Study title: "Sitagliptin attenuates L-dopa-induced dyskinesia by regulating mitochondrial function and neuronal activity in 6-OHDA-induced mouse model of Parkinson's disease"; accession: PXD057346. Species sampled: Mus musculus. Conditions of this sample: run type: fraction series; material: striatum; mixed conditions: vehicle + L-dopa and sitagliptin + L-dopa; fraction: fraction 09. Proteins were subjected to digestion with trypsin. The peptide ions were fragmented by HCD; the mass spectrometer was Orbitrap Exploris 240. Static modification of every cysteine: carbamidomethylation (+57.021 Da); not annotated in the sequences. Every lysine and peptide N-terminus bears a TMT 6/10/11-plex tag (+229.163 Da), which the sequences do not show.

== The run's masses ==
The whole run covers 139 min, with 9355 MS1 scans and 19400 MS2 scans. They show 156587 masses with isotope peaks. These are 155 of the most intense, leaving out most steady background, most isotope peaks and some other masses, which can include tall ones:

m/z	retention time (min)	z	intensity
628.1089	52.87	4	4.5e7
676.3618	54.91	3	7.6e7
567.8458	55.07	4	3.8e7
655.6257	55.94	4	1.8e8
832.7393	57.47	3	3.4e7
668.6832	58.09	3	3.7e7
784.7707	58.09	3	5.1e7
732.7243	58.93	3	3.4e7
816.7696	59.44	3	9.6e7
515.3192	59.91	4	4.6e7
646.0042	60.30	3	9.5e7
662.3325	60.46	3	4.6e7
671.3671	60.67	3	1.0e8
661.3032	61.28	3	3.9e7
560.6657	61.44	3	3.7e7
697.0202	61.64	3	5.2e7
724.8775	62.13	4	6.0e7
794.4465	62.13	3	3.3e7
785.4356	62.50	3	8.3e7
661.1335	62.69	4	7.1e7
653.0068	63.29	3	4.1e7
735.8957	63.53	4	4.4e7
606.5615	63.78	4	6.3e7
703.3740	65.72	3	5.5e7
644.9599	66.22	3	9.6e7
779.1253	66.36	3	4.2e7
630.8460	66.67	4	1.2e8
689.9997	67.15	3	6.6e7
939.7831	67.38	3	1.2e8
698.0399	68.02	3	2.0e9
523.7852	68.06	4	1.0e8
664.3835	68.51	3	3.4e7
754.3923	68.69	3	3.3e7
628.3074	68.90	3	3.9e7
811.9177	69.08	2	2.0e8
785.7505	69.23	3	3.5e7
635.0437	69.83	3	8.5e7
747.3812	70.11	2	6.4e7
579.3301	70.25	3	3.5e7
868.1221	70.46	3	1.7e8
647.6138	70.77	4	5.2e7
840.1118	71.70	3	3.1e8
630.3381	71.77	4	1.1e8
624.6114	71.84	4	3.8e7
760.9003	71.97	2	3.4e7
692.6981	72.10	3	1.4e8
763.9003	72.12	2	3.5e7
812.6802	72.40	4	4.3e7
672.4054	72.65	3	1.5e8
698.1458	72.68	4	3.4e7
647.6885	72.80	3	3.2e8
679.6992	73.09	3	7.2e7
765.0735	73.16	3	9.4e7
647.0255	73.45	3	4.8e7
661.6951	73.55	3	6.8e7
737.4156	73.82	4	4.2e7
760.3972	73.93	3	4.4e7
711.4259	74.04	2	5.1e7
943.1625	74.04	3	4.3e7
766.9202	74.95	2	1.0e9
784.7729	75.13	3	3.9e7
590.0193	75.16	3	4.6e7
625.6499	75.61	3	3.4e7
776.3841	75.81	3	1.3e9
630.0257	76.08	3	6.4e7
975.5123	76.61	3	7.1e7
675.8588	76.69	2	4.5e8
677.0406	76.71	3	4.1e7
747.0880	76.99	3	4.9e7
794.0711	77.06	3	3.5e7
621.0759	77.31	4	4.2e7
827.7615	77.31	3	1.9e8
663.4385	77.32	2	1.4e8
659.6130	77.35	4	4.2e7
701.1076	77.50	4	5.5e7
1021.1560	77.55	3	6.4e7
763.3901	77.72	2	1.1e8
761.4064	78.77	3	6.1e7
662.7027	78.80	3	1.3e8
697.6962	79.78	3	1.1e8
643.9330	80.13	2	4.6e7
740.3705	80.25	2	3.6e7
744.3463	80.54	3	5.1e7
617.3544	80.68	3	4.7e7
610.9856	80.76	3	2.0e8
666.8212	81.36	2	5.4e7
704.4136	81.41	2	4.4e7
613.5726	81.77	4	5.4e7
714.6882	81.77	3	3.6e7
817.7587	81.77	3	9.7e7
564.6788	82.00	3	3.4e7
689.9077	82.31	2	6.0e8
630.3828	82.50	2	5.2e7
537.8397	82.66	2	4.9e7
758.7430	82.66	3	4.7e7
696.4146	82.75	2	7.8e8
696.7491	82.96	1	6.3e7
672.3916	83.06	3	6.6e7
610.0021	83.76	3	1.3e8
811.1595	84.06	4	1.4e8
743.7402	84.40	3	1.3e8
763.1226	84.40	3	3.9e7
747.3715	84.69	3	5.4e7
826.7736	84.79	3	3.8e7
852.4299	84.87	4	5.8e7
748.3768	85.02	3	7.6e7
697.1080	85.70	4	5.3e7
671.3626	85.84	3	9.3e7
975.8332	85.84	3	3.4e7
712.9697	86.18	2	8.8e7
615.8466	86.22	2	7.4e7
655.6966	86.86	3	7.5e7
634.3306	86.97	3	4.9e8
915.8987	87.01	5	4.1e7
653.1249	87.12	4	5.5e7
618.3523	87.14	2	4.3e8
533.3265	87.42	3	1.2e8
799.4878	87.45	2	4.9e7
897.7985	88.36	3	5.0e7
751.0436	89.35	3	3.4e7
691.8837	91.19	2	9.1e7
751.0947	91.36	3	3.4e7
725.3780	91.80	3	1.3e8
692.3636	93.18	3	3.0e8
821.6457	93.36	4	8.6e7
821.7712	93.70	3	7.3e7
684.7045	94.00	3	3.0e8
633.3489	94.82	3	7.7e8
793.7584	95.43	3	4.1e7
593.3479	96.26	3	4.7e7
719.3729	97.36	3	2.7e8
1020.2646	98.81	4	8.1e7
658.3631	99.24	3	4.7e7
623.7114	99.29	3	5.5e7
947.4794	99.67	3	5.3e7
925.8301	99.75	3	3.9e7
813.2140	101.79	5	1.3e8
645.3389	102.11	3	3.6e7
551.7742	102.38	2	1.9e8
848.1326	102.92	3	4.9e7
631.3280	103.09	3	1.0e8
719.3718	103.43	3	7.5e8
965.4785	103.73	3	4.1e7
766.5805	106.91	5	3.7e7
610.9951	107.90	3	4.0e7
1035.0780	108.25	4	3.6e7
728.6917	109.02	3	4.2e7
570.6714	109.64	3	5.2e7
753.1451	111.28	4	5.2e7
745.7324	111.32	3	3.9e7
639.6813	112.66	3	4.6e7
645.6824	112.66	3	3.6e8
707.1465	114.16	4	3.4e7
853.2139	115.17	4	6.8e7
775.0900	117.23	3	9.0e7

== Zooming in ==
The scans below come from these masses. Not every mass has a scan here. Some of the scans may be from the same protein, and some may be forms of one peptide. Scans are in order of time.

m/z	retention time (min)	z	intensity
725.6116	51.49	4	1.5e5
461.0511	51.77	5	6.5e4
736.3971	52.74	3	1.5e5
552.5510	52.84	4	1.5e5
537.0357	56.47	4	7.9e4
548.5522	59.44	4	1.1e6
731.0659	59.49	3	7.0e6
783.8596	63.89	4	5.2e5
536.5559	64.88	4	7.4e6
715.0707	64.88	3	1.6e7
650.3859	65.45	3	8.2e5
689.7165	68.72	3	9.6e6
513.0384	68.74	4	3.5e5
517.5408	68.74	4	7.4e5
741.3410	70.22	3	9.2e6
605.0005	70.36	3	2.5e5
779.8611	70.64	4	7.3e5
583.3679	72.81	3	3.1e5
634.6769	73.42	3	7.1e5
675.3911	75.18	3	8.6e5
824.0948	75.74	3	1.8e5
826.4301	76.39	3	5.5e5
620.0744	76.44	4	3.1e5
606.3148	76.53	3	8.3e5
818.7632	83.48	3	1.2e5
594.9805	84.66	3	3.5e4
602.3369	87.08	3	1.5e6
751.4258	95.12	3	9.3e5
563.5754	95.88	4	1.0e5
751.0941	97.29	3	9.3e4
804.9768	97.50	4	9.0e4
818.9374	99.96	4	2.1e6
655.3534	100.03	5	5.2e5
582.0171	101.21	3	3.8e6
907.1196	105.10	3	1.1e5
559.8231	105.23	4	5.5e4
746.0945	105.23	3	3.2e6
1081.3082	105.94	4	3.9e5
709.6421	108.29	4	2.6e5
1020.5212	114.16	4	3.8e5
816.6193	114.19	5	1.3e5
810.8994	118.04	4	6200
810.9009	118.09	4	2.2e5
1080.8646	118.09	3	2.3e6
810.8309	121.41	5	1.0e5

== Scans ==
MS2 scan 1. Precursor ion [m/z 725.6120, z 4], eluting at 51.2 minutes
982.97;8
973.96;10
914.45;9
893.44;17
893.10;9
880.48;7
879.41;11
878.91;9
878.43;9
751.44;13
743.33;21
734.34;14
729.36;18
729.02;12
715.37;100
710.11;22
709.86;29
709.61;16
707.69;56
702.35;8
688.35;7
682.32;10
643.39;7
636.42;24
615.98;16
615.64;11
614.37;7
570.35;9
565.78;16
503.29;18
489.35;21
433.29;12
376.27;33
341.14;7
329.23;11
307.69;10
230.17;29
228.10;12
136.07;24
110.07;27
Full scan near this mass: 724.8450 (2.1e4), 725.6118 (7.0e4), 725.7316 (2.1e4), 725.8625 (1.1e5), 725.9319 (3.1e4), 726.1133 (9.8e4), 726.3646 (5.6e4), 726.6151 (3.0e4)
Fragment assignments:
y1 +K: 376.27
y2 +L: 489.35
y3 +F: 636.42
y4 +D: 751.44
y5 +E: 880.48
y15³⁺: 729.02
b1 +V: 329.23
b3 +SS: 503.29
b5 +PD: 715.37
b13-H2O²⁺: 878.43
b13-NH3²⁺: 878.91
precursor-CH4SO⁴⁺: 709.61
imm. Y: 136.07
tag ion: 230.17
precursor-CH4SO⁴⁺+i: 709.86
precursor-CH4SO⁴⁺+2i: 710.11
y15³⁺+i: 729.36
b13-NH3²⁺+i: 879.41
ID: VSSPDYPERNRENVM(+15.99)EDFLK (confidence 90%)

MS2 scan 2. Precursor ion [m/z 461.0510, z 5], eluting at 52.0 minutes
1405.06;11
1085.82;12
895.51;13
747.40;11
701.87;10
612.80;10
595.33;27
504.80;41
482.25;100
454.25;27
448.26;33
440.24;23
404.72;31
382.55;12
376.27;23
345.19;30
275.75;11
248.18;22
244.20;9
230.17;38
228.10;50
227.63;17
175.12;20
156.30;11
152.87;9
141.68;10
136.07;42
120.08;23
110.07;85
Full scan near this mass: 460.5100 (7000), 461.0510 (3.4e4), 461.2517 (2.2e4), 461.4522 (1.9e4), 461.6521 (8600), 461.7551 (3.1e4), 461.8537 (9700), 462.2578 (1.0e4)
Fragment assignments:
y1 +R: 175.12
y5: 895.51
y5²⁺: 448.26
y6²⁺ +L: 504.80
y7³⁺ +H: 382.55
y10²⁺ +AYN: 747.40
b1 +D: 345.19
b2 +H: 482.25
b3 +L: 595.33
b5²⁺ +VN: 404.72
b6²⁺ +A: 440.24
a2: 454.25
imm. H: 110.07
imm. F: 120.08
imm. Y: 136.07
tag ion: 230.17
ID: DHLVNAYNHLFESKR (confidence 99%)

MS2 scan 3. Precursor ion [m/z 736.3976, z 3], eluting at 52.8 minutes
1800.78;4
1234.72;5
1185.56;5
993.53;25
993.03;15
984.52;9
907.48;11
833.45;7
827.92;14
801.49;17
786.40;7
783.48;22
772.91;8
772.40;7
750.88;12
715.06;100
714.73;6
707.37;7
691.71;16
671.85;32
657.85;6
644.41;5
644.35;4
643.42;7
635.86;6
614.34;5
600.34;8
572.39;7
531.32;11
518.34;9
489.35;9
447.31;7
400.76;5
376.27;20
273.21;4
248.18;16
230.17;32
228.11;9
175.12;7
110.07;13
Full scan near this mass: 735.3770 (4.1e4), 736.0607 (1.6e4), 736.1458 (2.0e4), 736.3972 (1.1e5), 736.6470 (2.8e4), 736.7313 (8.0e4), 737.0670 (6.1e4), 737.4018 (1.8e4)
Fragment assignments:
y1 +K: 376.27
y2 +L: 489.35
b3 +TSI: 531.32
b4 +L: 644.41
b5²⁺ +R: 400.76
b10²⁺: 614.34
b11²⁺ +D: 671.85
b12²⁺ +A: 707.37
b13²⁺ +S: 750.88
b14²⁺ +A: 786.40
y3-CH4SO: 572.39
y4-CH4SO: 643.42
y6-CH4SO: 801.49
b5-NH3: 783.48
precursor-CH4SO³⁺: 715.06
tag ion: 230.17
ID: TSILRPGGSEDASAM(+15.99)LK (confidence 99%)

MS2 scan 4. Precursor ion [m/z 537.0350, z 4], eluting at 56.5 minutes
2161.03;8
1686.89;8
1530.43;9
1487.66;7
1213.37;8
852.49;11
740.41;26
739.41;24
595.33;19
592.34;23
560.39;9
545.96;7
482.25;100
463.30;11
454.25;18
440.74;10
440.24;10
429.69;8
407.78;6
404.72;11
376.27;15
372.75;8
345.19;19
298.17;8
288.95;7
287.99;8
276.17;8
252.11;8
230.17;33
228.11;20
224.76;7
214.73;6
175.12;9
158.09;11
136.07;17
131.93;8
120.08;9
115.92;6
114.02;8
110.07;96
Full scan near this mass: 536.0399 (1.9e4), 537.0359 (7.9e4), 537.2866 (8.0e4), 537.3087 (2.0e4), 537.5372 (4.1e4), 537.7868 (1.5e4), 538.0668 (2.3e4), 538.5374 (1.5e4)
Relative to scan 2, the neutral mass is about 156.11 Da lighter. The peaks in common include that scan's b1, b2, b3, b5²⁺ and b6²⁺. Moved by the same mass: that scan's y5 to 739.41 (y4 here).
Fragment assignments:
y1 +K: 376.27
y2 +S: 463.30
y3 +E: 592.34
y4 +F: 739.41
y5 +L: 852.49
b1 +D: 345.19
b2 +H: 482.25
b3 +L: 595.33
b3²⁺: 298.17
b5²⁺ +VN: 404.72
b6²⁺ +A: 440.24
a2: 454.25
internal-NH: 252.11
imm. H: 110.07
imm. F: 120.08
imm. Y: 136.07
tag ion: 230.17
b6²⁺+i: 440.74
ID: DHLVNAYNHLFESK (confidence 99%)

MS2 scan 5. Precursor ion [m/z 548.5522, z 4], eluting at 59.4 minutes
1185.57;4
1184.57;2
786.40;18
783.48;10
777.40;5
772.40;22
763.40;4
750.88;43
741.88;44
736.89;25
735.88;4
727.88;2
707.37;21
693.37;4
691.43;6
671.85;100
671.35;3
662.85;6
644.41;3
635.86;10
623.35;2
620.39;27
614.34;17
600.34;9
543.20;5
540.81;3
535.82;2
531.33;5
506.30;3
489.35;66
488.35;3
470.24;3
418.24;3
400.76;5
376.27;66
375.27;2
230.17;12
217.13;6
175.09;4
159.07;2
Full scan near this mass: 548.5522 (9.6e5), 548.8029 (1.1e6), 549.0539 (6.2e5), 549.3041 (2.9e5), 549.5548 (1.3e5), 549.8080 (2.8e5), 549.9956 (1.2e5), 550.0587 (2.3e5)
Against scan 3, the neutral mass is about 15.99 Da lighter. Shared peaks include that scan's b5²⁺, b10²⁺, b11²⁺, b12²⁺, b13²⁺, b14²⁺, y1 and y2.
Fragment assignments:
y1 +K: 376.27
y2 +L: 489.35
y3 +M: 620.39
y4 +A: 691.43
b2 +TS: 418.24
b3 +I: 531.33
b4 +L: 644.41
b5²⁺ +R: 400.76
b8²⁺ +PGG: 506.30
b10²⁺ +SE: 614.34
b11²⁺ +D: 671.85
b12²⁺ +A: 707.37
b13²⁺ +S: 750.88
b14²⁺ +A: 786.40
b5-NH3: 783.48
b9-H2O²⁺: 540.81
b11-H2O²⁺: 662.85
b13-H2O²⁺: 741.88
b14-H2O²⁺: 777.40
internal-AS: 159.07
internal-PGGSED: 543.20
tag ion: 230.17
ID: TSILRPGGSEDASAMLK (confidence 99%)

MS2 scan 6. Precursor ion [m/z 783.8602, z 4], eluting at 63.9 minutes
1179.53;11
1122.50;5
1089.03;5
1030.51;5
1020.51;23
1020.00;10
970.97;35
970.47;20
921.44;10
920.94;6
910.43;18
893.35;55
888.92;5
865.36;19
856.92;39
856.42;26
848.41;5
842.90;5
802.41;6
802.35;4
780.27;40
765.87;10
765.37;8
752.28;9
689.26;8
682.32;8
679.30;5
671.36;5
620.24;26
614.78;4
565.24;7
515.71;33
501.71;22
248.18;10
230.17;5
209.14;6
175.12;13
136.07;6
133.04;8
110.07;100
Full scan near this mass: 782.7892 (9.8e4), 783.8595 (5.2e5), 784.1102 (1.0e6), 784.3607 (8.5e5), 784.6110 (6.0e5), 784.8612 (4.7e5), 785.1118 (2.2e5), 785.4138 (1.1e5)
Fragment assignments:
y1 +R: 175.12
y5: 682.32
y7 +VE: 910.43
y9 +PD: 1122.50
y10 +G: 1179.53
b3 +DCD: 620.24
b4 +C: 780.27
b5 +L: 893.35
b6²⁺ +H: 515.71
b7²⁺ +V: 565.24
b8²⁺ +V: 614.78
b9²⁺ +E: 679.30
a4: 752.28
a5: 865.36
imm. H: 110.07
imm. C(cam): 133.04
imm. Y: 136.07
tag ion: 230.17
ID: DCDCLHVVEPM(+15.99)PVRGPDVEAYCLR (confidence 99%)

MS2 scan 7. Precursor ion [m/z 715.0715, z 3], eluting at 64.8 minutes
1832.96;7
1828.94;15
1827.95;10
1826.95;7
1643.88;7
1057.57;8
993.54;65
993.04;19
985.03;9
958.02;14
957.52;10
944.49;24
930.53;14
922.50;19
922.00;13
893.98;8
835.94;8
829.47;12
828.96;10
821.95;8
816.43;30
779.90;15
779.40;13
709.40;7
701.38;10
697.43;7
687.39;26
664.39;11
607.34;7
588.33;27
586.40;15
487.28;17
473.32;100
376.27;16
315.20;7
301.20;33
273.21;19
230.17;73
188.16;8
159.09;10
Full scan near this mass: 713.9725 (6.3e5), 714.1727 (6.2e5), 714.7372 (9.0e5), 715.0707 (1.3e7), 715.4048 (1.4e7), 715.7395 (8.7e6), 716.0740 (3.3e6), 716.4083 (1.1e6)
Fragment assignments:
y1 +K: 376.27
y2 +P: 473.32
y3 +L: 586.40
y6 +SEQ: 930.53
y9²⁺ +QLR: 664.39
y12²⁺ +TVE: 828.96
y13²⁺ +W: 922.00
b1 +A: 301.20
b2 +W: 487.28
b3 +T: 588.33
b4 +V: 687.39
b5 +E: 816.43
b6 +Q: 944.49
b7 +L: 1057.57
b8²⁺ +R: 607.34
b11²⁺ +SEQ: 779.40
b12²⁺ +L: 835.94
y4-NH3: 697.43
a1: 273.21
precursor-NH3³⁺: 709.40
imm. W: 159.09
tag ion: 230.17
b11²⁺+i: 779.90
y12²⁺+i: 829.47
y13²⁺+i: 922.50
ID: AWTVEQLRSEQLPK (confidence 99%)

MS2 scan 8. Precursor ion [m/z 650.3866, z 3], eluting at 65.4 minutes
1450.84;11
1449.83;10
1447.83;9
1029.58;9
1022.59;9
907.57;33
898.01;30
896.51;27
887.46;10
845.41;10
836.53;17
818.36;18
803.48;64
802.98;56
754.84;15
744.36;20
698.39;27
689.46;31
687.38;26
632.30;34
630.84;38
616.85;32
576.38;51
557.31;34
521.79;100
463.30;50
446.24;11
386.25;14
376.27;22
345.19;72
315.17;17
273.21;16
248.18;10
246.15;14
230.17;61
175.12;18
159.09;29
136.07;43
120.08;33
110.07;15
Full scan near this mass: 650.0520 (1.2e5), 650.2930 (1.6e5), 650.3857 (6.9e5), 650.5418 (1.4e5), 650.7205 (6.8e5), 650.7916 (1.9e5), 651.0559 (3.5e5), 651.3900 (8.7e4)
Fragment assignments:
y1 +K: 376.27
y2 +S: 463.30
y3 +L: 576.38
y4 +L: 689.46
y5 +F: 836.53
y6 +A: 907.57
y7 +D: 1022.59
y10²⁺ +PKQ: 802.98
b1 +D: 345.19
b5²⁺: 521.79
b6²⁺ +A: 557.31
b7²⁺ +F: 630.84
b8²⁺ +L: 687.38
internal-PKQD: 698.39
imm. F: 120.08
tag ion: 230.17
y10²⁺+i: 803.48
ID: DPKQDAFLLSK (confidence 99%)

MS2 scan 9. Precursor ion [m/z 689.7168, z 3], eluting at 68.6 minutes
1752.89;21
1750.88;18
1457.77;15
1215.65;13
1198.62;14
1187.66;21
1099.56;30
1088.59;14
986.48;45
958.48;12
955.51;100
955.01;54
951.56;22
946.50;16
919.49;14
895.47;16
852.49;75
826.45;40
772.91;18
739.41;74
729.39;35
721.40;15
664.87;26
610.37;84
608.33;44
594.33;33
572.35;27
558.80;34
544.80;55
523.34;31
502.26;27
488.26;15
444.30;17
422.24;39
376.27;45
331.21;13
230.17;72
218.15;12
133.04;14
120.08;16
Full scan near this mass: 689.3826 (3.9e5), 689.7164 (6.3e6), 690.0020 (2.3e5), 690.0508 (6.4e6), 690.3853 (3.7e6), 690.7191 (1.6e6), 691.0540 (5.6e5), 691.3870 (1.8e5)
Fragment assignments:
y1 +K: 376.27
y2 +F: 523.34
y3 +S: 610.37
y4 +E: 739.41
y5 +L: 852.49
y6 +V: 951.56
b1 +T: 331.21
b2 +L: 444.30
b3 +Q: 572.35
b5²⁺ +RD: 422.24
b6²⁺ +C: 502.26
b7²⁺ +L: 558.80
b8 +V: 1215.65
b8²⁺: 608.33
b9²⁺ +L: 664.87
b10 +E: 1457.77
b10²⁺: 729.39
b11²⁺ +S: 772.91
y4-H2O: 721.40
b5-NH3: 826.45
b6-NH3: 986.48
b7-NH3: 1099.56
b8-NH3: 1198.62
a8: 1187.66
imm. F: 120.08
imm. C(cam): 133.04
tag ion: 230.17
ID: TLQRDCLVLESFK (confidence 99%)

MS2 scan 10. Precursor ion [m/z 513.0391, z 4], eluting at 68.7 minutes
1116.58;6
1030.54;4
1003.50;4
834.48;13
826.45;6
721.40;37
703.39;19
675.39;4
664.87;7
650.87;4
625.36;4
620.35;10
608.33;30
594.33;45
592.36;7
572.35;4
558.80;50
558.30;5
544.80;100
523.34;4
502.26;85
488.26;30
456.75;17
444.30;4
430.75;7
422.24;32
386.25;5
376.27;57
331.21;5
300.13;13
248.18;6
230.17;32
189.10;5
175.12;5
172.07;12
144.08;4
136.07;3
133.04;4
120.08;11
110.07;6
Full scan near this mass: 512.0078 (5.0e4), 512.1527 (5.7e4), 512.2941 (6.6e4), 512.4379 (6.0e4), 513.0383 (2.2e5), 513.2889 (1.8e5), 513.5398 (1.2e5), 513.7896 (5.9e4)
Compared with scan 9, this peptide measures about 18.00 Da lighter. Recurring here: scan 9's b3, b5²⁺, b6²⁺, b7²⁺, b8²⁺, b9²⁺, y1 and y2. Moved by the same mass: scan 9's y3 to 592.36, y4 to 721.40, y5 to 834.48.
Fragment assignments:
y1 +K: 376.27
y2 +F: 523.34
y3 +S(-18.01): 592.36
y4 +E: 721.40
y5 +L: 834.48
b1 +T: 331.21
b2 +L: 444.30
b3 +Q: 572.35
b5²⁺ +RD: 422.24
b6 +C: 1003.50
b6²⁺: 502.26
b7 +L: 1116.58
b7²⁺: 558.80
b8²⁺ +V: 608.33
b9²⁺ +L: 664.87
y4-H2O: 703.39
b5-NH3: 826.45
imm. F: 120.08
imm. C(cam): 133.04
tag ion: 230.17
ID: TLQRDCLVLES(-18.01)FK (confidence 85%); none of these (confidence 15%)

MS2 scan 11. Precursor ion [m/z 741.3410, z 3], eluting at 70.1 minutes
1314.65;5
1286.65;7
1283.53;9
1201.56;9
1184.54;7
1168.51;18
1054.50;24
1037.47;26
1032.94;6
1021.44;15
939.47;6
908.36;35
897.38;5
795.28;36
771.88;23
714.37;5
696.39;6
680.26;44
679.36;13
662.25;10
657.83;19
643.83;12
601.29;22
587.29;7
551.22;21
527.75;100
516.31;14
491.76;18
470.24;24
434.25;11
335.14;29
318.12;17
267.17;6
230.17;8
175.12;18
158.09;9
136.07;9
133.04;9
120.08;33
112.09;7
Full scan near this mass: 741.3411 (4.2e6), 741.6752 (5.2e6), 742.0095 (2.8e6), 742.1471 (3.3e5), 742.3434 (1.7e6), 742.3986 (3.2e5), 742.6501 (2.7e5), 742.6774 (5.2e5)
Fragment assignments:
y1 +R: 175.12
y2 +C: 335.14
y4 +SE: 551.22
y5 +E: 680.26
y6 +D: 795.28
y7 +L: 908.36
y8 +L: 1021.44
y9 +F: 1168.51
y10 +D: 1283.53
b2²⁺ +FR: 267.17
b3 +Y: 696.39
b5 +QD: 939.47
b5²⁺: 470.24
b6 +D: 1054.50
b6²⁺: 527.75
b7 +F: 1201.56
b7²⁺: 601.29
b8 +L: 1314.65
b8²⁺: 657.83
b9²⁺ +L: 714.37
b10²⁺ +D: 771.88
y1-NH3: 158.09
y2-NH3: 318.12
y5-H2O: 662.25
b2-NH3: 516.31
b3-NH3: 679.36
b6-NH3: 1037.47
b7-NH3: 1184.54
a8: 1286.65
imm. R-NH3: 112.09
imm. F: 120.08
imm. C(cam): 133.04
imm. Y: 136.07
tag ion: 230.17
ID: FRYQDDFLLDESECR (confidence 99%)

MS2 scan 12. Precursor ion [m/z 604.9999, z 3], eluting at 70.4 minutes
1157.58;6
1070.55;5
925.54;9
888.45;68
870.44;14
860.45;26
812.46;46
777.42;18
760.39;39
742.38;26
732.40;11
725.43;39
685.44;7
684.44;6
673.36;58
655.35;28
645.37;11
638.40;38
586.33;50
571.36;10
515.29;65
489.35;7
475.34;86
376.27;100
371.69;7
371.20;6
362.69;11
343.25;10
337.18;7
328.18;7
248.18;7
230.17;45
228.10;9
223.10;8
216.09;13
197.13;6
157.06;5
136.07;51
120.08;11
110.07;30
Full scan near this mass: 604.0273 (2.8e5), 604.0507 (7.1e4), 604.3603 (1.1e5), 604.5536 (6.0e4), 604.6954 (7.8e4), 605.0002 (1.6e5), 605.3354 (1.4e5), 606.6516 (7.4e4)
Fragment assignments:
y1 +K: 376.27
y2 +V: 475.34
y3 +Y: 638.40
y4 +S: 725.43
y5 +S: 812.46
y6 +L: 925.54
b1 +L: 343.25
b3 +GD: 515.29
b4 +A: 586.33
b5 +S: 673.36
b6 +S: 760.39
b7 +Q: 888.45
b5-H2O: 655.35
b6-H2O: 742.38
b7-H2O: 870.44
b9-H2O: 1070.55
b10-H2O: 1157.58
a5: 645.37
a6: 732.40
a7: 860.45
internal-SQ: 216.09
imm. Y: 136.07
tag ion: 230.17
ID: LGDASSQLSSYVK (confidence 99%)

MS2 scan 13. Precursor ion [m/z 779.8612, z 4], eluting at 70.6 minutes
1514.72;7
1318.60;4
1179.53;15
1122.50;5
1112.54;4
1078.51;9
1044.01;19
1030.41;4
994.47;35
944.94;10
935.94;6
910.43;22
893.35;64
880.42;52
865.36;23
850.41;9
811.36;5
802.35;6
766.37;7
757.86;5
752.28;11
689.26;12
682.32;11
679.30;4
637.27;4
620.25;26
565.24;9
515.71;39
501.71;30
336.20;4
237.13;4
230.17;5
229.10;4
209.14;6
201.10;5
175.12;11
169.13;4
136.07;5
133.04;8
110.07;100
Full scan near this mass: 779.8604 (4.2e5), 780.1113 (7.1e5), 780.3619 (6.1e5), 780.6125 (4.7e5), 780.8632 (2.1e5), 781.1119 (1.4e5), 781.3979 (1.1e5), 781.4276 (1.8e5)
Against scan 6, this peptide measures about 16.00 Da lighter. Recurring here: scan 6's b6²⁺, b7²⁺, b9²⁺, y1, y5, y7, y9 and y10.
Fragment assignments:
y1 +R: 175.12
y5: 682.32
y6 +E: 811.36
y7 +V: 910.43
y9 +PD: 1122.50
y10 +G: 1179.53
y13²⁺ +PVR: 766.37
y15²⁺ +PM: 880.42
y16²⁺ +E: 944.94
y17²⁺ +V: 994.47
y18²⁺ +V: 1044.01
y19²⁺ +H: 1112.54
b3 +DCD: 620.25
b5 +CL: 893.35
b6 +H: 1030.41
b6²⁺: 515.71
b7²⁺ +V: 565.24
b9²⁺ +VE: 679.30
y11-NH3: 1318.60
y13-NH3: 1514.72
y13-NH3²⁺: 757.86
y16-H2O²⁺: 935.94
a5: 865.36
internal-PM-CO: 201.10
internal-HV-CO: 209.14
internal-PM: 229.10
internal-HV: 237.13
internal-HVV: 336.20
imm. H: 110.07
imm. C(cam): 133.04
imm. Y: 136.07
tag ion: 230.17
ID: DCDCLHVVEPMPVRGPDVEAYCLR (confidence 99%)

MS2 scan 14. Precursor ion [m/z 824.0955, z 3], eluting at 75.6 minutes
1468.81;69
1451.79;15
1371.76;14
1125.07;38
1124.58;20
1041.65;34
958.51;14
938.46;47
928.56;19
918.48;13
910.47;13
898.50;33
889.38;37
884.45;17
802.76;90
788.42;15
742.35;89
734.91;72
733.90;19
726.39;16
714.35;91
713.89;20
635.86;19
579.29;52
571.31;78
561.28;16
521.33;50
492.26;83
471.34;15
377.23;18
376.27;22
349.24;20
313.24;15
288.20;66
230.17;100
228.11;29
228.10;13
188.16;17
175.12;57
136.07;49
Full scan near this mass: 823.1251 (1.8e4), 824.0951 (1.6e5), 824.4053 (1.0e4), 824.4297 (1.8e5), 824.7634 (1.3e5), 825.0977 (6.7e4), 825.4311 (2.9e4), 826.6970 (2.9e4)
Fragment assignments:
y1 +R: 175.12
y2 +L: 288.20
y5 +PGE: 571.31
y6 +K: 928.56
y7 +L: 1041.65
y7²⁺: 521.33
y9²⁺ +ND: 635.86
y10 +T: 1371.76
y11 +P: 1468.81
y11²⁺: 734.91
b1 +F: 377.23
b2 +D: 492.26
b3 +S: 579.29
b4 +Y: 742.35
b5 +M(+15.99): 889.38
y11-NH3: 1451.79
y11-NH3²⁺: 726.39
b3-H2O: 561.28
b6-CH4SO: 938.46
a1: 349.24
a4: 714.35
precursor-CH4SO³⁺: 802.76
internal-LK: 471.34
internal-PTNDLK: 898.50
imm. Y: 136.07
tag ion: 230.17
ID: FDSYM(+15.99)IPTNDLKPGELR (confidence 99%)

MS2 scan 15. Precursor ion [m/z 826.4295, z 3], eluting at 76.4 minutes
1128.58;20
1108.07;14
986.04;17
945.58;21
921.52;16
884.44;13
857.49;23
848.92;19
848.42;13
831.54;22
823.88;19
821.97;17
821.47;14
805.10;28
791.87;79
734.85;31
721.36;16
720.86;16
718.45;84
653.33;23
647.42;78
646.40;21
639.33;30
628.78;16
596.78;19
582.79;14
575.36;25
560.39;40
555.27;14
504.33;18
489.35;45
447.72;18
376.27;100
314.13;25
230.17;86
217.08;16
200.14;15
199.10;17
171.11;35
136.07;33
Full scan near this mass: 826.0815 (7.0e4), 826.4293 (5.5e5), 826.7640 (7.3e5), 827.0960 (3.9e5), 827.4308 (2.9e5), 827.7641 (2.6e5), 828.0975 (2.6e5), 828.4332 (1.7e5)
Fragment assignments:
y1 +K: 376.27
y2 +I: 489.35
y3 +A: 560.39
y4 +S: 647.42
y5 +A: 718.45
y6 +L: 831.54
y7 +N: 945.58
b5²⁺: 447.72
b8²⁺ +ASG: 555.27
b9²⁺ +M(+15.99): 628.78
b12²⁺ +LYN: 823.88
precursor-CH4SO³⁺: 805.10
imm. Y: 136.07
tag ion: 230.17
ID: YTERDASGM(+15.99)LYNLASAIK (confidence 99%)

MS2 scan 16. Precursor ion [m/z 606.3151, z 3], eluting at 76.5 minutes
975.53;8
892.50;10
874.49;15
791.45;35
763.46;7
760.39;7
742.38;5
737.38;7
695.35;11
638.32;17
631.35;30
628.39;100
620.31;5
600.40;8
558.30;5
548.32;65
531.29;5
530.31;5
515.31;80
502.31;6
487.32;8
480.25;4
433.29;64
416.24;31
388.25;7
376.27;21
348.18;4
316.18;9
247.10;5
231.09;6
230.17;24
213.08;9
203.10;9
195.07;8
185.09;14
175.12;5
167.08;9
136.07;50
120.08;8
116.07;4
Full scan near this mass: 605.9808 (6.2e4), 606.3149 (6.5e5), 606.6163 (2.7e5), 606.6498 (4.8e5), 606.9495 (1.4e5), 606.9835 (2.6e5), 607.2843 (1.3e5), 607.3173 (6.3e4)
Fragment assignments:
y1 +K: 376.27
y2 +G: 433.29
y3 +N(+0.98): 548.32
y4 +M(+15.99): 695.35
y4²⁺: 348.18
b1 +W: 416.24
b2 +V: 515.31
b3 +I: 628.39
b4 +Y: 791.45
b5 +T: 892.50
y3-H2O: 530.31
y3-NH3: 531.29
y4-CH4SO: 631.35
y4-CH4SO²⁺: 316.18
y5-CH4SO: 760.39
b5-H2O: 874.49
b6-H2O: 975.53
a1: 388.25
a2: 487.32
a3: 600.40
a4: 763.46
internal-TT-H2O: 185.09
internal-TT: 203.10
internal-TE-H2O: 213.08
internal-TE: 231.09
imm. Y: 136.07
tag ion: 230.17
ID: WVIYTTEM(+15.99)N(+0.98)GK (confidence 99%)

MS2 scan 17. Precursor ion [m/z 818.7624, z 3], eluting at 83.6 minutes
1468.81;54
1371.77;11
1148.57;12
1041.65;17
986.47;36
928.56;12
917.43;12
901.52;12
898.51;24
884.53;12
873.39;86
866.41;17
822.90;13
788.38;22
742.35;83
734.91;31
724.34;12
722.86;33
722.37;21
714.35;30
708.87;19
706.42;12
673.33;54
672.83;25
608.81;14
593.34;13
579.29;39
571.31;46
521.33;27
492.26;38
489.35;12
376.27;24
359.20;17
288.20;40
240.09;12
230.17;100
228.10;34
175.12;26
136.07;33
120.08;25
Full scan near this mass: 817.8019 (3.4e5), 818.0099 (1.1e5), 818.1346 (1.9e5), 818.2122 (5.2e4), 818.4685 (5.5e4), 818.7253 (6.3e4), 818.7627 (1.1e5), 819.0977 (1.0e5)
Against scan 14, this peptide measures about 16.00 Da lighter. Shared peaks include that scan's y2, y5, y6, y7, y7²⁺, y10, y11 and y11²⁺. Moved by the same mass: that scan's b5 to 873.39.
Fragment assignments:
y1 +R: 175.12
y2 +L: 288.20
y5 +PGE: 571.31
y6 +K: 928.56
y7 +L: 1041.65
y7²⁺: 521.33
y10 +TND: 1371.77
y11 +P: 1468.81
y11²⁺: 734.91
b2 +FD: 492.26
b3 +S: 579.29
b4 +Y: 742.35
b5 +M: 873.39
b6 +I: 986.47
b4-H2O: 724.34
a4: 714.35
internal-PTNDLK: 898.51
imm. F: 120.08
imm. Y: 136.07
tag ion: 230.17
ID: FDSYMIPTNDLKPGELR (confidence 99%)

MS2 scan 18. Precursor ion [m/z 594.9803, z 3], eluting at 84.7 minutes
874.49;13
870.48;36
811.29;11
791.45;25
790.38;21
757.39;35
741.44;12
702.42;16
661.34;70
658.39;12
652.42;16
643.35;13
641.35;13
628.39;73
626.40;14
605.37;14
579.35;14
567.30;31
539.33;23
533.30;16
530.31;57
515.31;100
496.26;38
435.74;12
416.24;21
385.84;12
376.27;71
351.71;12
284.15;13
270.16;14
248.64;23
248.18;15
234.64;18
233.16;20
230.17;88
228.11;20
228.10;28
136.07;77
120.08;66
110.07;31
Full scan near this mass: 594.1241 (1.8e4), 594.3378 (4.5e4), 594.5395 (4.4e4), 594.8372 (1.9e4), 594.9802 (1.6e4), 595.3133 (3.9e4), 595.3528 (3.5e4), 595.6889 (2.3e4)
Relative to scan 16, this peptide measures about 34.00 Da lighter. Shared peaks include scan 16's b1, b2, b3, b4 and y1. Moved by the same mass: that scan's y4 to 661.34.
Fragment assignments:
y1 +K: 376.27
y3 +N(-17.03)G: 530.31
y4 +M: 661.34
y5 +E: 790.38
b1 +W: 416.24
b2 +V: 515.31
b3 +I: 628.39
b4 +Y: 791.45
b5-H2O: 874.49
imm. Y: 136.07
tag ion: 230.17
ID: WVIYTTEMN(-17.03)GK (confidence 75%); none of these (confidence 25%)

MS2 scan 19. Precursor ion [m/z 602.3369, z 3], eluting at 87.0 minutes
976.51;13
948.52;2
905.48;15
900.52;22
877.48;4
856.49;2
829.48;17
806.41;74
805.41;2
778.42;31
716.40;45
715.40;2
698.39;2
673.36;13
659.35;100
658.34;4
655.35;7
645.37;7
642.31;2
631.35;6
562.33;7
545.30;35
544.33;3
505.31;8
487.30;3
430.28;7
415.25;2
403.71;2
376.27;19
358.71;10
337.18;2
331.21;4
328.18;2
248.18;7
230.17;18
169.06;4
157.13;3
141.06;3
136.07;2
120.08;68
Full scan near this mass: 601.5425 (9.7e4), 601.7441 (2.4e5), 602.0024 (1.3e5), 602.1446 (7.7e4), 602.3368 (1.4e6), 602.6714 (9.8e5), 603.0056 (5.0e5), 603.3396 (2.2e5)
Fragment assignments: no assignments
ID: none found

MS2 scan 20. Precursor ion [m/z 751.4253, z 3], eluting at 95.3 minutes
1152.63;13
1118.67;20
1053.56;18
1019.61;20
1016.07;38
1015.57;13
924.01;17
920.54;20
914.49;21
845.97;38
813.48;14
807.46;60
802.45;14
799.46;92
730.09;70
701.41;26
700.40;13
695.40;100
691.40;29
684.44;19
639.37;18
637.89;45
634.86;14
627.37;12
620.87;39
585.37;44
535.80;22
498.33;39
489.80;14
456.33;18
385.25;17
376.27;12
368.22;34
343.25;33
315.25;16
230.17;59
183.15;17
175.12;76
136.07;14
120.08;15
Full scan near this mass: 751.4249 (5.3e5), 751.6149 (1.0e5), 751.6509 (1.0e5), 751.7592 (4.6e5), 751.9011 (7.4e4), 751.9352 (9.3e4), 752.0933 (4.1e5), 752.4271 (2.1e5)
Fragment assignments:
y1 +R: 175.12
y3 +PI: 385.25
y4 +L: 498.33
y5 +E: 627.37
b1 +L: 343.25
b2 +L: 456.33
b3 +E: 585.37
b4 +V: 684.44
b5 +D: 799.46
b6 +N(+0.98): 914.49
b7²⁺ +R: 535.80
b9²⁺ +VV: 634.86
b10²⁺ +L: 691.40
y3-NH3: 368.22
y7-CH4SO: 807.46
y8-CH4SO: 920.54
y9-CH4SO: 1019.61
y10-CH4SO: 1118.67
b7-NH3: 1053.56
b8-NH3: 1152.63
a1: 315.25
precursor-CH4SO³⁺: 730.09
tag ion: 230.17
ID: LLEVDN(+0.98)RVVLPM(+15.99)ELPIR (confidence 98%)

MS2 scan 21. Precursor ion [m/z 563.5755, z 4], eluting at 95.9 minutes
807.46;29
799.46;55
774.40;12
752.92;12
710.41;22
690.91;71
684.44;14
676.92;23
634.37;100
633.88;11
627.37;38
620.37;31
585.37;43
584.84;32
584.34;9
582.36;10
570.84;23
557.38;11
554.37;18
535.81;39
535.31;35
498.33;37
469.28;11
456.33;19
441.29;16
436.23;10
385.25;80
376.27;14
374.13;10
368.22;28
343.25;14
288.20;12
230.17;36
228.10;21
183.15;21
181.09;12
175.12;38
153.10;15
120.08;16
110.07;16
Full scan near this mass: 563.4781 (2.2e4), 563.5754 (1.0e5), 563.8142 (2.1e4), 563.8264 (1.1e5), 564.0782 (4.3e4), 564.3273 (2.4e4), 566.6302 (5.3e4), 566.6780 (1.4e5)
Against scan 20, the neutral mass is about 0.98 Da lighter. The peaks in common include scan 20's b2, b3, b4, b5, y1, y3, y4 and y5. Moved by the same mass, divided by the ion's charge: scan 20's b7²⁺ to 535.31, b9²⁺ to 634.37, b10²⁺ to 690.91.
Fragment assignments:
y1 +R: 175.12
y2 +I: 288.20
y3 +P: 385.25
y4 +L: 498.33
y5 +E: 627.37
y6 +M(+15.99): 774.40
y7²⁺ +P: 436.23
b1 +L: 343.25
b2 +L: 456.33
b3 +E: 585.37
b4 +V: 684.44
b5 +D: 799.46
b7²⁺ +NR: 535.31
b8²⁺ +V: 584.84
b9²⁺ +V: 634.37
b10²⁺ +L: 690.91
y3-NH3: 368.22
y6-CH4SO: 710.41
y7-CH4SO: 807.46
a3: 557.38
internal-PM(+15.99)E: 374.13
internal-NRVV: 469.28
tag ion: 230.17
b7²⁺+i: 535.81
ID: LLEVDNRVVLPM(+15.99)ELPIR (confidence 99%)

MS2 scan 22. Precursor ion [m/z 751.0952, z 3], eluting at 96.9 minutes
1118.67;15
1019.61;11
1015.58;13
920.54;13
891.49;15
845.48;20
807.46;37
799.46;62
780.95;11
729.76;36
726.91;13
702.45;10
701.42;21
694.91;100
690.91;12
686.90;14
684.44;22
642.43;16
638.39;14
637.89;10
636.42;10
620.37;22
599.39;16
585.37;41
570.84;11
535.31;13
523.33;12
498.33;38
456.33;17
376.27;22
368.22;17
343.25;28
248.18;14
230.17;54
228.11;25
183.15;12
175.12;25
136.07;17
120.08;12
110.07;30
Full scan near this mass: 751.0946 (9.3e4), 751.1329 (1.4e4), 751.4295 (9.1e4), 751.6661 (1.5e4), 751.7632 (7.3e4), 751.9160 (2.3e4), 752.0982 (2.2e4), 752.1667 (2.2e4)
The same neutral mass as scan 21, in a different charge state. Shared peaks include scan 21's b2, b3, b4, b5, b7²⁺, b10²⁺, y1 and y4.
Fragment assignments:
y1 +R: 175.12
y4 +LPI: 498.33
y12²⁺: 726.91
b1 +L: 343.25
b2 +L: 456.33
b3 +E: 585.37
b4 +V: 684.44
b5 +D: 799.46
b7²⁺ +NR: 535.31
b10²⁺ +VVL: 690.91
y3-NH3: 368.22
y7-CH4SO: 807.46
y8-CH4SO: 920.54
y9-CH4SO: 1019.61
y10-CH4SO: 1118.67
y12-CH4SO²⁺: 694.91
precursor-CH4SO³⁺: 729.76
tag ion: 230.17
ID: LLEVDNRVVLPM(+15.99)ELPIR (confidence 99%)

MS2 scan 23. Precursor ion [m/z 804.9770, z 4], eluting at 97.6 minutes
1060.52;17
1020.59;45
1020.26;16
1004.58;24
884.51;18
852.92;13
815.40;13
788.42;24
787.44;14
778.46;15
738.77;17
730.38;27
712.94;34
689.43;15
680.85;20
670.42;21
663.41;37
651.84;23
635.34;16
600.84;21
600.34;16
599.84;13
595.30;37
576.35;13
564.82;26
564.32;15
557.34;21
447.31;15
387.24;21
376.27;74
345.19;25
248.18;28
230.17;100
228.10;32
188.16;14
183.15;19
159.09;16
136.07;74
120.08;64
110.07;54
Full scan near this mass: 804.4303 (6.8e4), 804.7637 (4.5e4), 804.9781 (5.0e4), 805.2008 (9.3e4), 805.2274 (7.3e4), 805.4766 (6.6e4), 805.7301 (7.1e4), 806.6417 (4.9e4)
Fragment assignments:
y3 +AKE: 576.35
y4 +I: 689.43
y7 +PFA: 1004.58
y15³⁺: 778.46
b1 +D: 345.19
b3 +VI: 557.34
b4 +I: 670.42
b6 +VD: 884.51
imm. F: 120.08
tag ion: 230.17
ID: DVIIVDSGKIEVEKPFAIAKE (confidence 90%)

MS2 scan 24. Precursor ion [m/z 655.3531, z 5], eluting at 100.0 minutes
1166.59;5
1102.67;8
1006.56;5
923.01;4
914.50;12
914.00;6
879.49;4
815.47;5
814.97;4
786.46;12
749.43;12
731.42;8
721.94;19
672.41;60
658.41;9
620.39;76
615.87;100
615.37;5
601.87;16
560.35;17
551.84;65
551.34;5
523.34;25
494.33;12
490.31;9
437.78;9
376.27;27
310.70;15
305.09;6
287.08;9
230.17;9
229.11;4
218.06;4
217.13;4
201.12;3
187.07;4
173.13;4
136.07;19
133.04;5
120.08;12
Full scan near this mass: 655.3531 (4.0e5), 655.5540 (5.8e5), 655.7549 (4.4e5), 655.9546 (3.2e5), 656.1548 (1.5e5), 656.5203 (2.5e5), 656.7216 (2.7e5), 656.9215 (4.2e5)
Fragment assignments:
y1 +K: 376.27
y2 +F: 523.34
y3 +P: 620.39
y3²⁺: 310.70
y4 +E: 749.43
y7 +GSI: 1006.56
y8 +C: 1166.59
b4²⁺: 437.78
b5²⁺ +L: 494.33
b6 +D: 1102.67
b6²⁺: 551.84
b7²⁺ +Q: 615.87
b8²⁺ +L: 672.41
b9²⁺ +V: 721.94
b10²⁺ +E: 786.46
b11²⁺ +G: 814.97
b12²⁺ +E: 879.49
b13²⁺ +S: 923.01
y4-H2O: 731.42
b13-H2O²⁺: 914.00
internal-IS-CO: 173.13
internal-EG: 187.07
internal-IS: 201.12
internal-CG: 218.06
internal-LD: 229.11
internal-CGS-H2O: 287.08
internal-CGS: 305.09
imm. F: 120.08
imm. C(cam): 133.04
imm. Y: 136.07
tag ion: 230.17
b11²⁺+i: 815.47
b13-H2O²⁺+i: 914.50
ID: KISSLDQLVEGESYVCGSIEPFK (confidence 99%)

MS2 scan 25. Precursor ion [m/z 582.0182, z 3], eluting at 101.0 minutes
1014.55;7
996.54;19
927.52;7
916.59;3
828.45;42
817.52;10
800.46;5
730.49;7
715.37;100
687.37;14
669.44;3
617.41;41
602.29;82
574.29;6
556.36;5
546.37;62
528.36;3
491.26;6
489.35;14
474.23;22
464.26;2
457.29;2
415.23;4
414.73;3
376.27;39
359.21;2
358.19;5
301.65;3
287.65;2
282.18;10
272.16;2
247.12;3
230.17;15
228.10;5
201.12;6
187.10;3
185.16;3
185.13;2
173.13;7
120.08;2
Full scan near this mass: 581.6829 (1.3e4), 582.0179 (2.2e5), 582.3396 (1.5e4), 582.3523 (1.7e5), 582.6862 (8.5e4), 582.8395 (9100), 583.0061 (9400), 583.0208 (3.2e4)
Fragment assignments:
y1 +K: 376.27
y2 +L: 489.35
y3 +G: 546.37
y4 +A: 617.41
y5 +L: 730.49
y6 +S: 817.52
y7 +V: 916.59
b1 +E: 359.21
b2 +D: 474.23
b3 +Q: 602.29
b4 +I: 715.37
b5 +L: 828.45
b6 +V: 927.52
b7 +S: 1014.55
y3-H2O: 528.36
b7-H2O: 996.54
a3: 574.29
a4: 687.37
a5: 800.46
internal-SL-CO: 173.13
internal-LA: 185.13
internal-VS: 187.10
internal-SL: 201.12
internal-SLA: 272.16
tag ion: 230.17
ID: EDQILVSLAGLK (confidence 99%)

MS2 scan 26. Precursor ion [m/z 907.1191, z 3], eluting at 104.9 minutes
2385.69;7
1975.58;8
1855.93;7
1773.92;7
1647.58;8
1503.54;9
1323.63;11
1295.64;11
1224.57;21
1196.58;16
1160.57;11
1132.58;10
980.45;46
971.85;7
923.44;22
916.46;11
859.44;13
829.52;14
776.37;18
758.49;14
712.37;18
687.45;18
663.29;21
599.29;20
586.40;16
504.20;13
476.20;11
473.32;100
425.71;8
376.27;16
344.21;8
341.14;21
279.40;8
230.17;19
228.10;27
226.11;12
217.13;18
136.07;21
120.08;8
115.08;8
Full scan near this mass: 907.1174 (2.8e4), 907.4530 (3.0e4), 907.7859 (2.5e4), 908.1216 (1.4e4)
Fragment assignments:
y1 +K: 376.27
y2 +P: 473.32
y3 +L: 586.40
y4 +T: 687.45
y5 +A: 758.49
y6 +A: 829.52
b1 +N: 344.21
b4 +M(+15.99)GD: 663.29
b5 +L: 776.37
b6 +F: 923.44
b7 +G: 980.45
b9 +PF: 1224.57
b4-CH4SO: 599.29
b5-CH4SO: 712.37
b6-CH4SO: 859.44
b7-CH4SO: 916.46
b9-CH4SO: 1160.57
b10-CH4SO: 1323.63
a9: 1196.58
internal-PQ: 226.11
internal-PQD: 341.14
internal-YPQD: 504.20
imm. F: 120.08
imm. Y: 136.07
tag ion: 230.17
ID: NM(+15.99)GDLFGPFYPQDYAATLPK (confidence 99%)

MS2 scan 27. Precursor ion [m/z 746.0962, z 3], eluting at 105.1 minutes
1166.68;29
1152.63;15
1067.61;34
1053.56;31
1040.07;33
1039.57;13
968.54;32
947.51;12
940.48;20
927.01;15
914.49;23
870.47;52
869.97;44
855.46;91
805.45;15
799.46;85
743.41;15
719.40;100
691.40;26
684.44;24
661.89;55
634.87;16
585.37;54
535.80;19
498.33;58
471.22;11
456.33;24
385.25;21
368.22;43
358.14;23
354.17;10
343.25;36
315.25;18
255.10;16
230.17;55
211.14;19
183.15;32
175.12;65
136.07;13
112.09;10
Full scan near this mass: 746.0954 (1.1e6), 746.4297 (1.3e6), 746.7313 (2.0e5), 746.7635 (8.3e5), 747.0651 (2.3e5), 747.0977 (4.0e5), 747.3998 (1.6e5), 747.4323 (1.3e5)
Relative to scan 20, this peptide measures about 15.99 Da lighter. Recurring here: scan 20's b5, b6, b7²⁺, b9²⁺, b10²⁺, y1, y3 and y4.
Fragment assignments:
y1 +R: 175.12
y3 +PI: 385.25
y4 +L: 498.33
y7 +PME: 855.46
y8 +L: 968.54
y9 +V: 1067.61
y10 +V: 1166.68
y11²⁺ +R: 661.89
y12²⁺ +N(+0.98): 719.40
y16²⁺: 947.51
b1 +L: 343.25
b2 +L: 456.33
b3 +E: 585.37
b4 +V: 684.44
b5 +D: 799.46
b6 +N(+0.98): 914.49
b7²⁺ +R: 535.80
b9²⁺ +VV: 634.87
b10²⁺ +L: 691.40
b12²⁺ +PM: 805.45
b13²⁺ +E: 869.97
y3-NH3: 368.22
b7-NH3: 1053.56
b8-NH3: 1152.63
a1: 315.25
internal-LP-CO: 183.15
internal-LP: 211.14
internal-PME: 358.14
internal-LPME: 471.22
imm. R-NH3: 112.09
tag ion: 230.17
b13²⁺+i: 870.47
ID: LLEVDN(+0.98)RVVLPMELPIR (confidence 99%)

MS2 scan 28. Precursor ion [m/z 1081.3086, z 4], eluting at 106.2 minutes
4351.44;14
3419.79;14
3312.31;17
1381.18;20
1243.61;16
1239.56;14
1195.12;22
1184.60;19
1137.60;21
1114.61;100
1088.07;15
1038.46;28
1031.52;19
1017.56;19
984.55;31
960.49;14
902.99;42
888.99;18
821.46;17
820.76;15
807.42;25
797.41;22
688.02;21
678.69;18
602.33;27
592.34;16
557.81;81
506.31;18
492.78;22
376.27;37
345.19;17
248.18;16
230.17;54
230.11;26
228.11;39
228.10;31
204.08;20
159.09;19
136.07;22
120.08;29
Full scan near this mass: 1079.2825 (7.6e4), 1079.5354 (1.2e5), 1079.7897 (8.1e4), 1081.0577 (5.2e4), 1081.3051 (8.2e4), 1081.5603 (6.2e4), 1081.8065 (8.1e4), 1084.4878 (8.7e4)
Fragment assignments:
y1 +K: 376.27
y3 +SE: 592.34
y5 +TN: 807.42
y7 +PI: 1017.56
y8 +P: 1114.61
y8²⁺: 557.81
b2 +YL: 506.31
b6: 984.55
b6²⁺: 492.78
b10²⁺: 821.46
b11²⁺ +Y: 902.99
b11³⁺: 602.33
b13²⁺ +PC: 1031.52
b13³⁺: 688.02
b14²⁺ +L: 1088.07
b15²⁺ +V: 1137.60
b16²⁺ +D: 1195.12
b17³⁺ +A: 820.76
b20²⁺ +EGD: 1381.18
imm. F: 120.08
imm. Y: 136.07
tag ion: 230.17
ID: YLHLLDGKENYPCLVDAEGDVISFPPITNSEK at M+1 (confidence 90%)

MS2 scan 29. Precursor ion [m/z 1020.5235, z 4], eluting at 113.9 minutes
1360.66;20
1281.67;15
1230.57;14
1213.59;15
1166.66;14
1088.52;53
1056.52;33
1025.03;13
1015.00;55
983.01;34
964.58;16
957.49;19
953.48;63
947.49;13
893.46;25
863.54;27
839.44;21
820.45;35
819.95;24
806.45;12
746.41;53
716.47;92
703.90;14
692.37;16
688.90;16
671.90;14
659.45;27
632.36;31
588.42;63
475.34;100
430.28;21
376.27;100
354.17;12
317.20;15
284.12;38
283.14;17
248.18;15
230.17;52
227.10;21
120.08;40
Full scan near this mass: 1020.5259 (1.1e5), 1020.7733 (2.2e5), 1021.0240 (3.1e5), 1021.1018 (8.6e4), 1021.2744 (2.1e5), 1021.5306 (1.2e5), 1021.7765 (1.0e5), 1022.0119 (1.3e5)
Fragment assignments:
y1 +K: 376.27
y2 +V: 475.34
y3 +L: 588.42
y4 +A: 659.45
y5 +G: 716.47
y6 +F: 863.54
y7 +T: 964.58
y10 +DSD: 1281.67
b1 +S: 317.20
b2 +L: 430.28
b7²⁺: 632.36
b8²⁺ +L: 688.90
b9²⁺ +D: 746.41
b10²⁺ +F: 819.95
b11²⁺ +M(+15.99): 893.46
b12²⁺ +Q: 957.49
b13²⁺ +D: 1015.00
b14²⁺ +M(+15.99): 1088.52
internal-PE: 227.10
internal-PEG: 284.12
imm. F: 120.08
tag ion: 230.17
b10²⁺+i: 820.45
ID: SLPTYKDLDFM(+15.99)QDM(+15.99)PEGLLLDSDTFGALVK (confidence 99%)

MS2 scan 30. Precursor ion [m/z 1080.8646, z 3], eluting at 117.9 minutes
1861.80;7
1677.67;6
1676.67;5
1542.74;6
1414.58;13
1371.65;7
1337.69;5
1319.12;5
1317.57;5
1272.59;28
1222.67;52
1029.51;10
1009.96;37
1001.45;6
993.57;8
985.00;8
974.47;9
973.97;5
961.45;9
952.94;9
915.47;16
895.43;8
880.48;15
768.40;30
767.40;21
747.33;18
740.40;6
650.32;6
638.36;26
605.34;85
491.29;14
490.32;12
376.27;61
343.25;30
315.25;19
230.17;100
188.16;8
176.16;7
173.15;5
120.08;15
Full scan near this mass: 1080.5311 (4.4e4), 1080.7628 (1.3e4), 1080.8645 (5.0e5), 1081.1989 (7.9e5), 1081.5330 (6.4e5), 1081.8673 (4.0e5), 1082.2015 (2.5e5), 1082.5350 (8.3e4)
Fragment assignments:
y1 +K: 376.27
y2 +D: 491.29
y3 +F: 638.36
y4 +E: 767.40
y5 +L: 880.48
y6 +L: 993.57
y9 +GTA: 1222.67
y10 +N(+0.98): 1337.69
y15²⁺: 985.00
b1 +L: 343.25
b2 +F: 490.32
b3 +D: 605.34
b4 +Y: 768.40
b5 +F: 915.47
b6 +N: 1029.51
b8 +QD: 1272.59
b9 +V: 1371.65
b12²⁺ +FRD: 895.43
b14²⁺ +NN(+0.98): 1009.96
b14-NH3²⁺: 1001.45
a1: 315.25
a4: 740.40
imm. F: 120.08
tag ion: 230.17
ID: LFDYFNQDVFRDNN(+0.98)GTALLEFDK (confidence 98%)

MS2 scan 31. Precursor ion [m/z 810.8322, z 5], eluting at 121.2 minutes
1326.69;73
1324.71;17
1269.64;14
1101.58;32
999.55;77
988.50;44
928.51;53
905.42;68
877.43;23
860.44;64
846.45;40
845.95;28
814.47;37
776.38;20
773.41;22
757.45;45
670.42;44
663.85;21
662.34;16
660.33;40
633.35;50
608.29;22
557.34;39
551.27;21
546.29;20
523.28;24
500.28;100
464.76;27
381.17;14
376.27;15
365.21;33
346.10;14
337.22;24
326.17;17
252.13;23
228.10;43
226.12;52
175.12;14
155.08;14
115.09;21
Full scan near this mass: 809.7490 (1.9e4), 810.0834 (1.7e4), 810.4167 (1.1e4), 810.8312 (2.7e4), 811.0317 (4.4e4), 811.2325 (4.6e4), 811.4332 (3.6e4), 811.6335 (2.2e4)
Fragment assignments:
y1 +R: 175.12
y5: 546.29
y6 +N: 660.33
y7 +L: 773.41
y8 +S: 860.44
y9 +Q: 988.50
y10 +L: 1101.58
y12 +PQ: 1326.69
y12²⁺: 663.85
y16²⁺: 845.95
b3 +VLD: 557.34
b4 +L: 670.42
b5 +S: 757.45
b6 +G: 814.47
b7 +N: 928.51
b8 +A: 999.55
b11-H2O: 1324.71
internal-PG: 155.08
internal-PQ: 226.12
internal-PPG: 252.13
internal-LPPG: 365.21
internal-PPGE: 381.17
internal-PPGEGL: 551.27
y16²⁺+i: 846.45
ID: VLDLSGNALETLPPGEGLGPAEPPGLPQLQSLNLSGNR (confidence 90%)

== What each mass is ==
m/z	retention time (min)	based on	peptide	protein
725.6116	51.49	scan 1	VSSPDYPERNRENVM(+15.99)EDFLK	Pfkfb2
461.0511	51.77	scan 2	DHLVNAYNHLFESKR	Fkbp3
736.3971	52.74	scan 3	TSILRPGGSEDASAM(+15.99)LK	Thop1
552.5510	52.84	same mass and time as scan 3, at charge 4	TSILRPGGSEDASAM(+15.99)LK	Thop1
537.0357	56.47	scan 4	DHLVNAYNHLFESK	Fkbp3
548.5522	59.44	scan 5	TSILRPGGSEDASAMLK	Thop1
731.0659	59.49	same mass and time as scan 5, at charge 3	TSILRPGGSEDASAMLK	Thop1
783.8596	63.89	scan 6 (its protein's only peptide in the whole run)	DCDCLHVVEPM(+15.99)PVRGPDVEAYCLR	Tmem9b (rests on one peptide)
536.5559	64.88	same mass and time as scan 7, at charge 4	AWTVEQLRSEQLPK	Fkbp3
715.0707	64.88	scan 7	AWTVEQLRSEQLPK	Fkbp3
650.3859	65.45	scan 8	DPKQDAFLLSK	Thop1
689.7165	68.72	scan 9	TLQRDCLVLESFK	Pip5k1c
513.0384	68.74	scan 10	TLQRDCLVLES(-18.01)FK	Pip5k1c
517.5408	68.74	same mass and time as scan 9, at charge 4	TLQRDCLVLESFK	Pip5k1c
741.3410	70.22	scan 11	FRYQDDFLLDESECR	Dclk1
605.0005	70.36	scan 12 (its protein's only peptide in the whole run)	LGDASSQLSSYVK	Letm2 (rests on one peptide)
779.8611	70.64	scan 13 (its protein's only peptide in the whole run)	DCDCLHVVEPMPVRGPDVEAYCLR	Tmem9b (rests on one peptide)
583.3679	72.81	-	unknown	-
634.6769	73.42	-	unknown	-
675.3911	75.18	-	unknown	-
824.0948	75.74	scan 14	FDSYM(+15.99)IPTNDLKPGELR	Mtco2
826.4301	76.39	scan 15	YTERDASGM(+15.99)LYNLASAIK	Dclk1
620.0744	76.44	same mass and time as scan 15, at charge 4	YTERDASGM(+15.99)LYNLASAIK	Dclk1
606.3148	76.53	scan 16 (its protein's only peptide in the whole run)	WVIYTTEM(+15.99)N(+0.98)GK	Ndufa12 (rests on one peptide)
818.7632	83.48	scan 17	FDSYMIPTNDLKPGELR	Mtco2
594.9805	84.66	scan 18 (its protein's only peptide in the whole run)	WVIYTTEMN(-17.03)GK (uncertain)	Ndufa12, if the peptide is right (rests on one peptide)
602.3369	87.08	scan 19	unknown	-
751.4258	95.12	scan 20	LLEVDN(+0.98)RVVLPM(+15.99)ELPIR	Mtco2
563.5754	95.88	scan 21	LLEVDNRVVLPM(+15.99)ELPIR	Mtco2
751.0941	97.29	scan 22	LLEVDNRVVLPM(+15.99)ELPIR	Mtco2
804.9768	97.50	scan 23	DVIIVDSGKIEVEKPFAIAKE	Ppib
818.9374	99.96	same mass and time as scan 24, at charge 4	KISSLDQLVEGESYVCGSIEPFK	Dclk1
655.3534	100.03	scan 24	KISSLDQLVEGESYVCGSIEPFK	Dclk1
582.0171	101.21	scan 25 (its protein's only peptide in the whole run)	EDQILVSLAGLK	Tbc1d5 (rests on one peptide)
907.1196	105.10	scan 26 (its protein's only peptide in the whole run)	NM(+15.99)GDLFGPFYPQDYAATLPK	Tcf20 (rests on one peptide)
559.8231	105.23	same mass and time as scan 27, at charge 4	LLEVDN(+0.98)RVVLPMELPIR	Mtco2
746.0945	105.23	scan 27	LLEVDN(+0.98)RVVLPMELPIR	Mtco2
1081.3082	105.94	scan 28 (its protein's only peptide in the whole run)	YLHLLDGKENYPCLVDAEGDVISFPPITNSEK at M+1	Lrrc47 (rests on one peptide)
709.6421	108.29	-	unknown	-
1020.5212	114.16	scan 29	SLPTYKDLDFM(+15.99)QDM(+15.99)PEGLLLDSDTFGALVK	Pip5k1c
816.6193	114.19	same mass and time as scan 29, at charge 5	SLPTYKDLDFM(+15.99)QDM(+15.99)PEGLLLDSDTFGALVK	Pip5k1c
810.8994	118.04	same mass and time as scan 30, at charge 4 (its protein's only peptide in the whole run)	LFDYFNQDVFRDNN(+0.98)GTALLEFDK	Inpp5a (rests on one peptide)
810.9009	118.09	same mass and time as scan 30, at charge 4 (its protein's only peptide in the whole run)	LFDYFNQDVFRDNN(+0.98)GTALLEFDK	Inpp5a (rests on one peptide)
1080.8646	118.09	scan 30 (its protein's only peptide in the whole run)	LFDYFNQDVFRDNN(+0.98)GTALLEFDK	Inpp5a (rests on one peptide)
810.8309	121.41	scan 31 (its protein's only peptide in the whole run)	VLDLSGNALETLPPGEGLGPAEPPGLPQLQSLNLSGNR	Lrrc47 (rests on one peptide)

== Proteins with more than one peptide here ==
- Scans 2, 4 and 7: 3 peptides of Peptidyl-prolyl cis-trans isomerase FKBP3 (Fkbp3, Q62446). These scans cover residues 9-22 and 57-71 of its 224 residues.
- Scans 3, 5 and 8: 2 peptides of Thimet oligopeptidase (Thop1, Q8C1A5). These scans cover residues 643-659 and 665-675 of its 687 residues.
- Scans 9, 10 and 29: 2 peptides of Phosphatidylinositol 4-phosphate 5-kinase type-1 gamma (Pip5k1c, O70161). These scans cover residues 271-313 of its 661 residues.
- Scans 11, 15 and 24: 3 peptides of Serine/threonine-protein kinase DCLK1 (Dclk1, Q9JLM8). These scans cover residues 116-138, 263-277 and 499-516 of its 756 residues.
- Scans 14, 17, 20, 21, 22 and 27: 2 peptides of Cytochrome c oxidase subunit 2 (Mtco2, P00405). These scans cover residues 118-151 of its 227 residues.
- Scans 28 and 31: 2 peptides of Leucine-rich repeat-containing protein 47 (Lrrc47, Q505F5). These scans cover residues 105-142 and 437-468 of its 581 residues.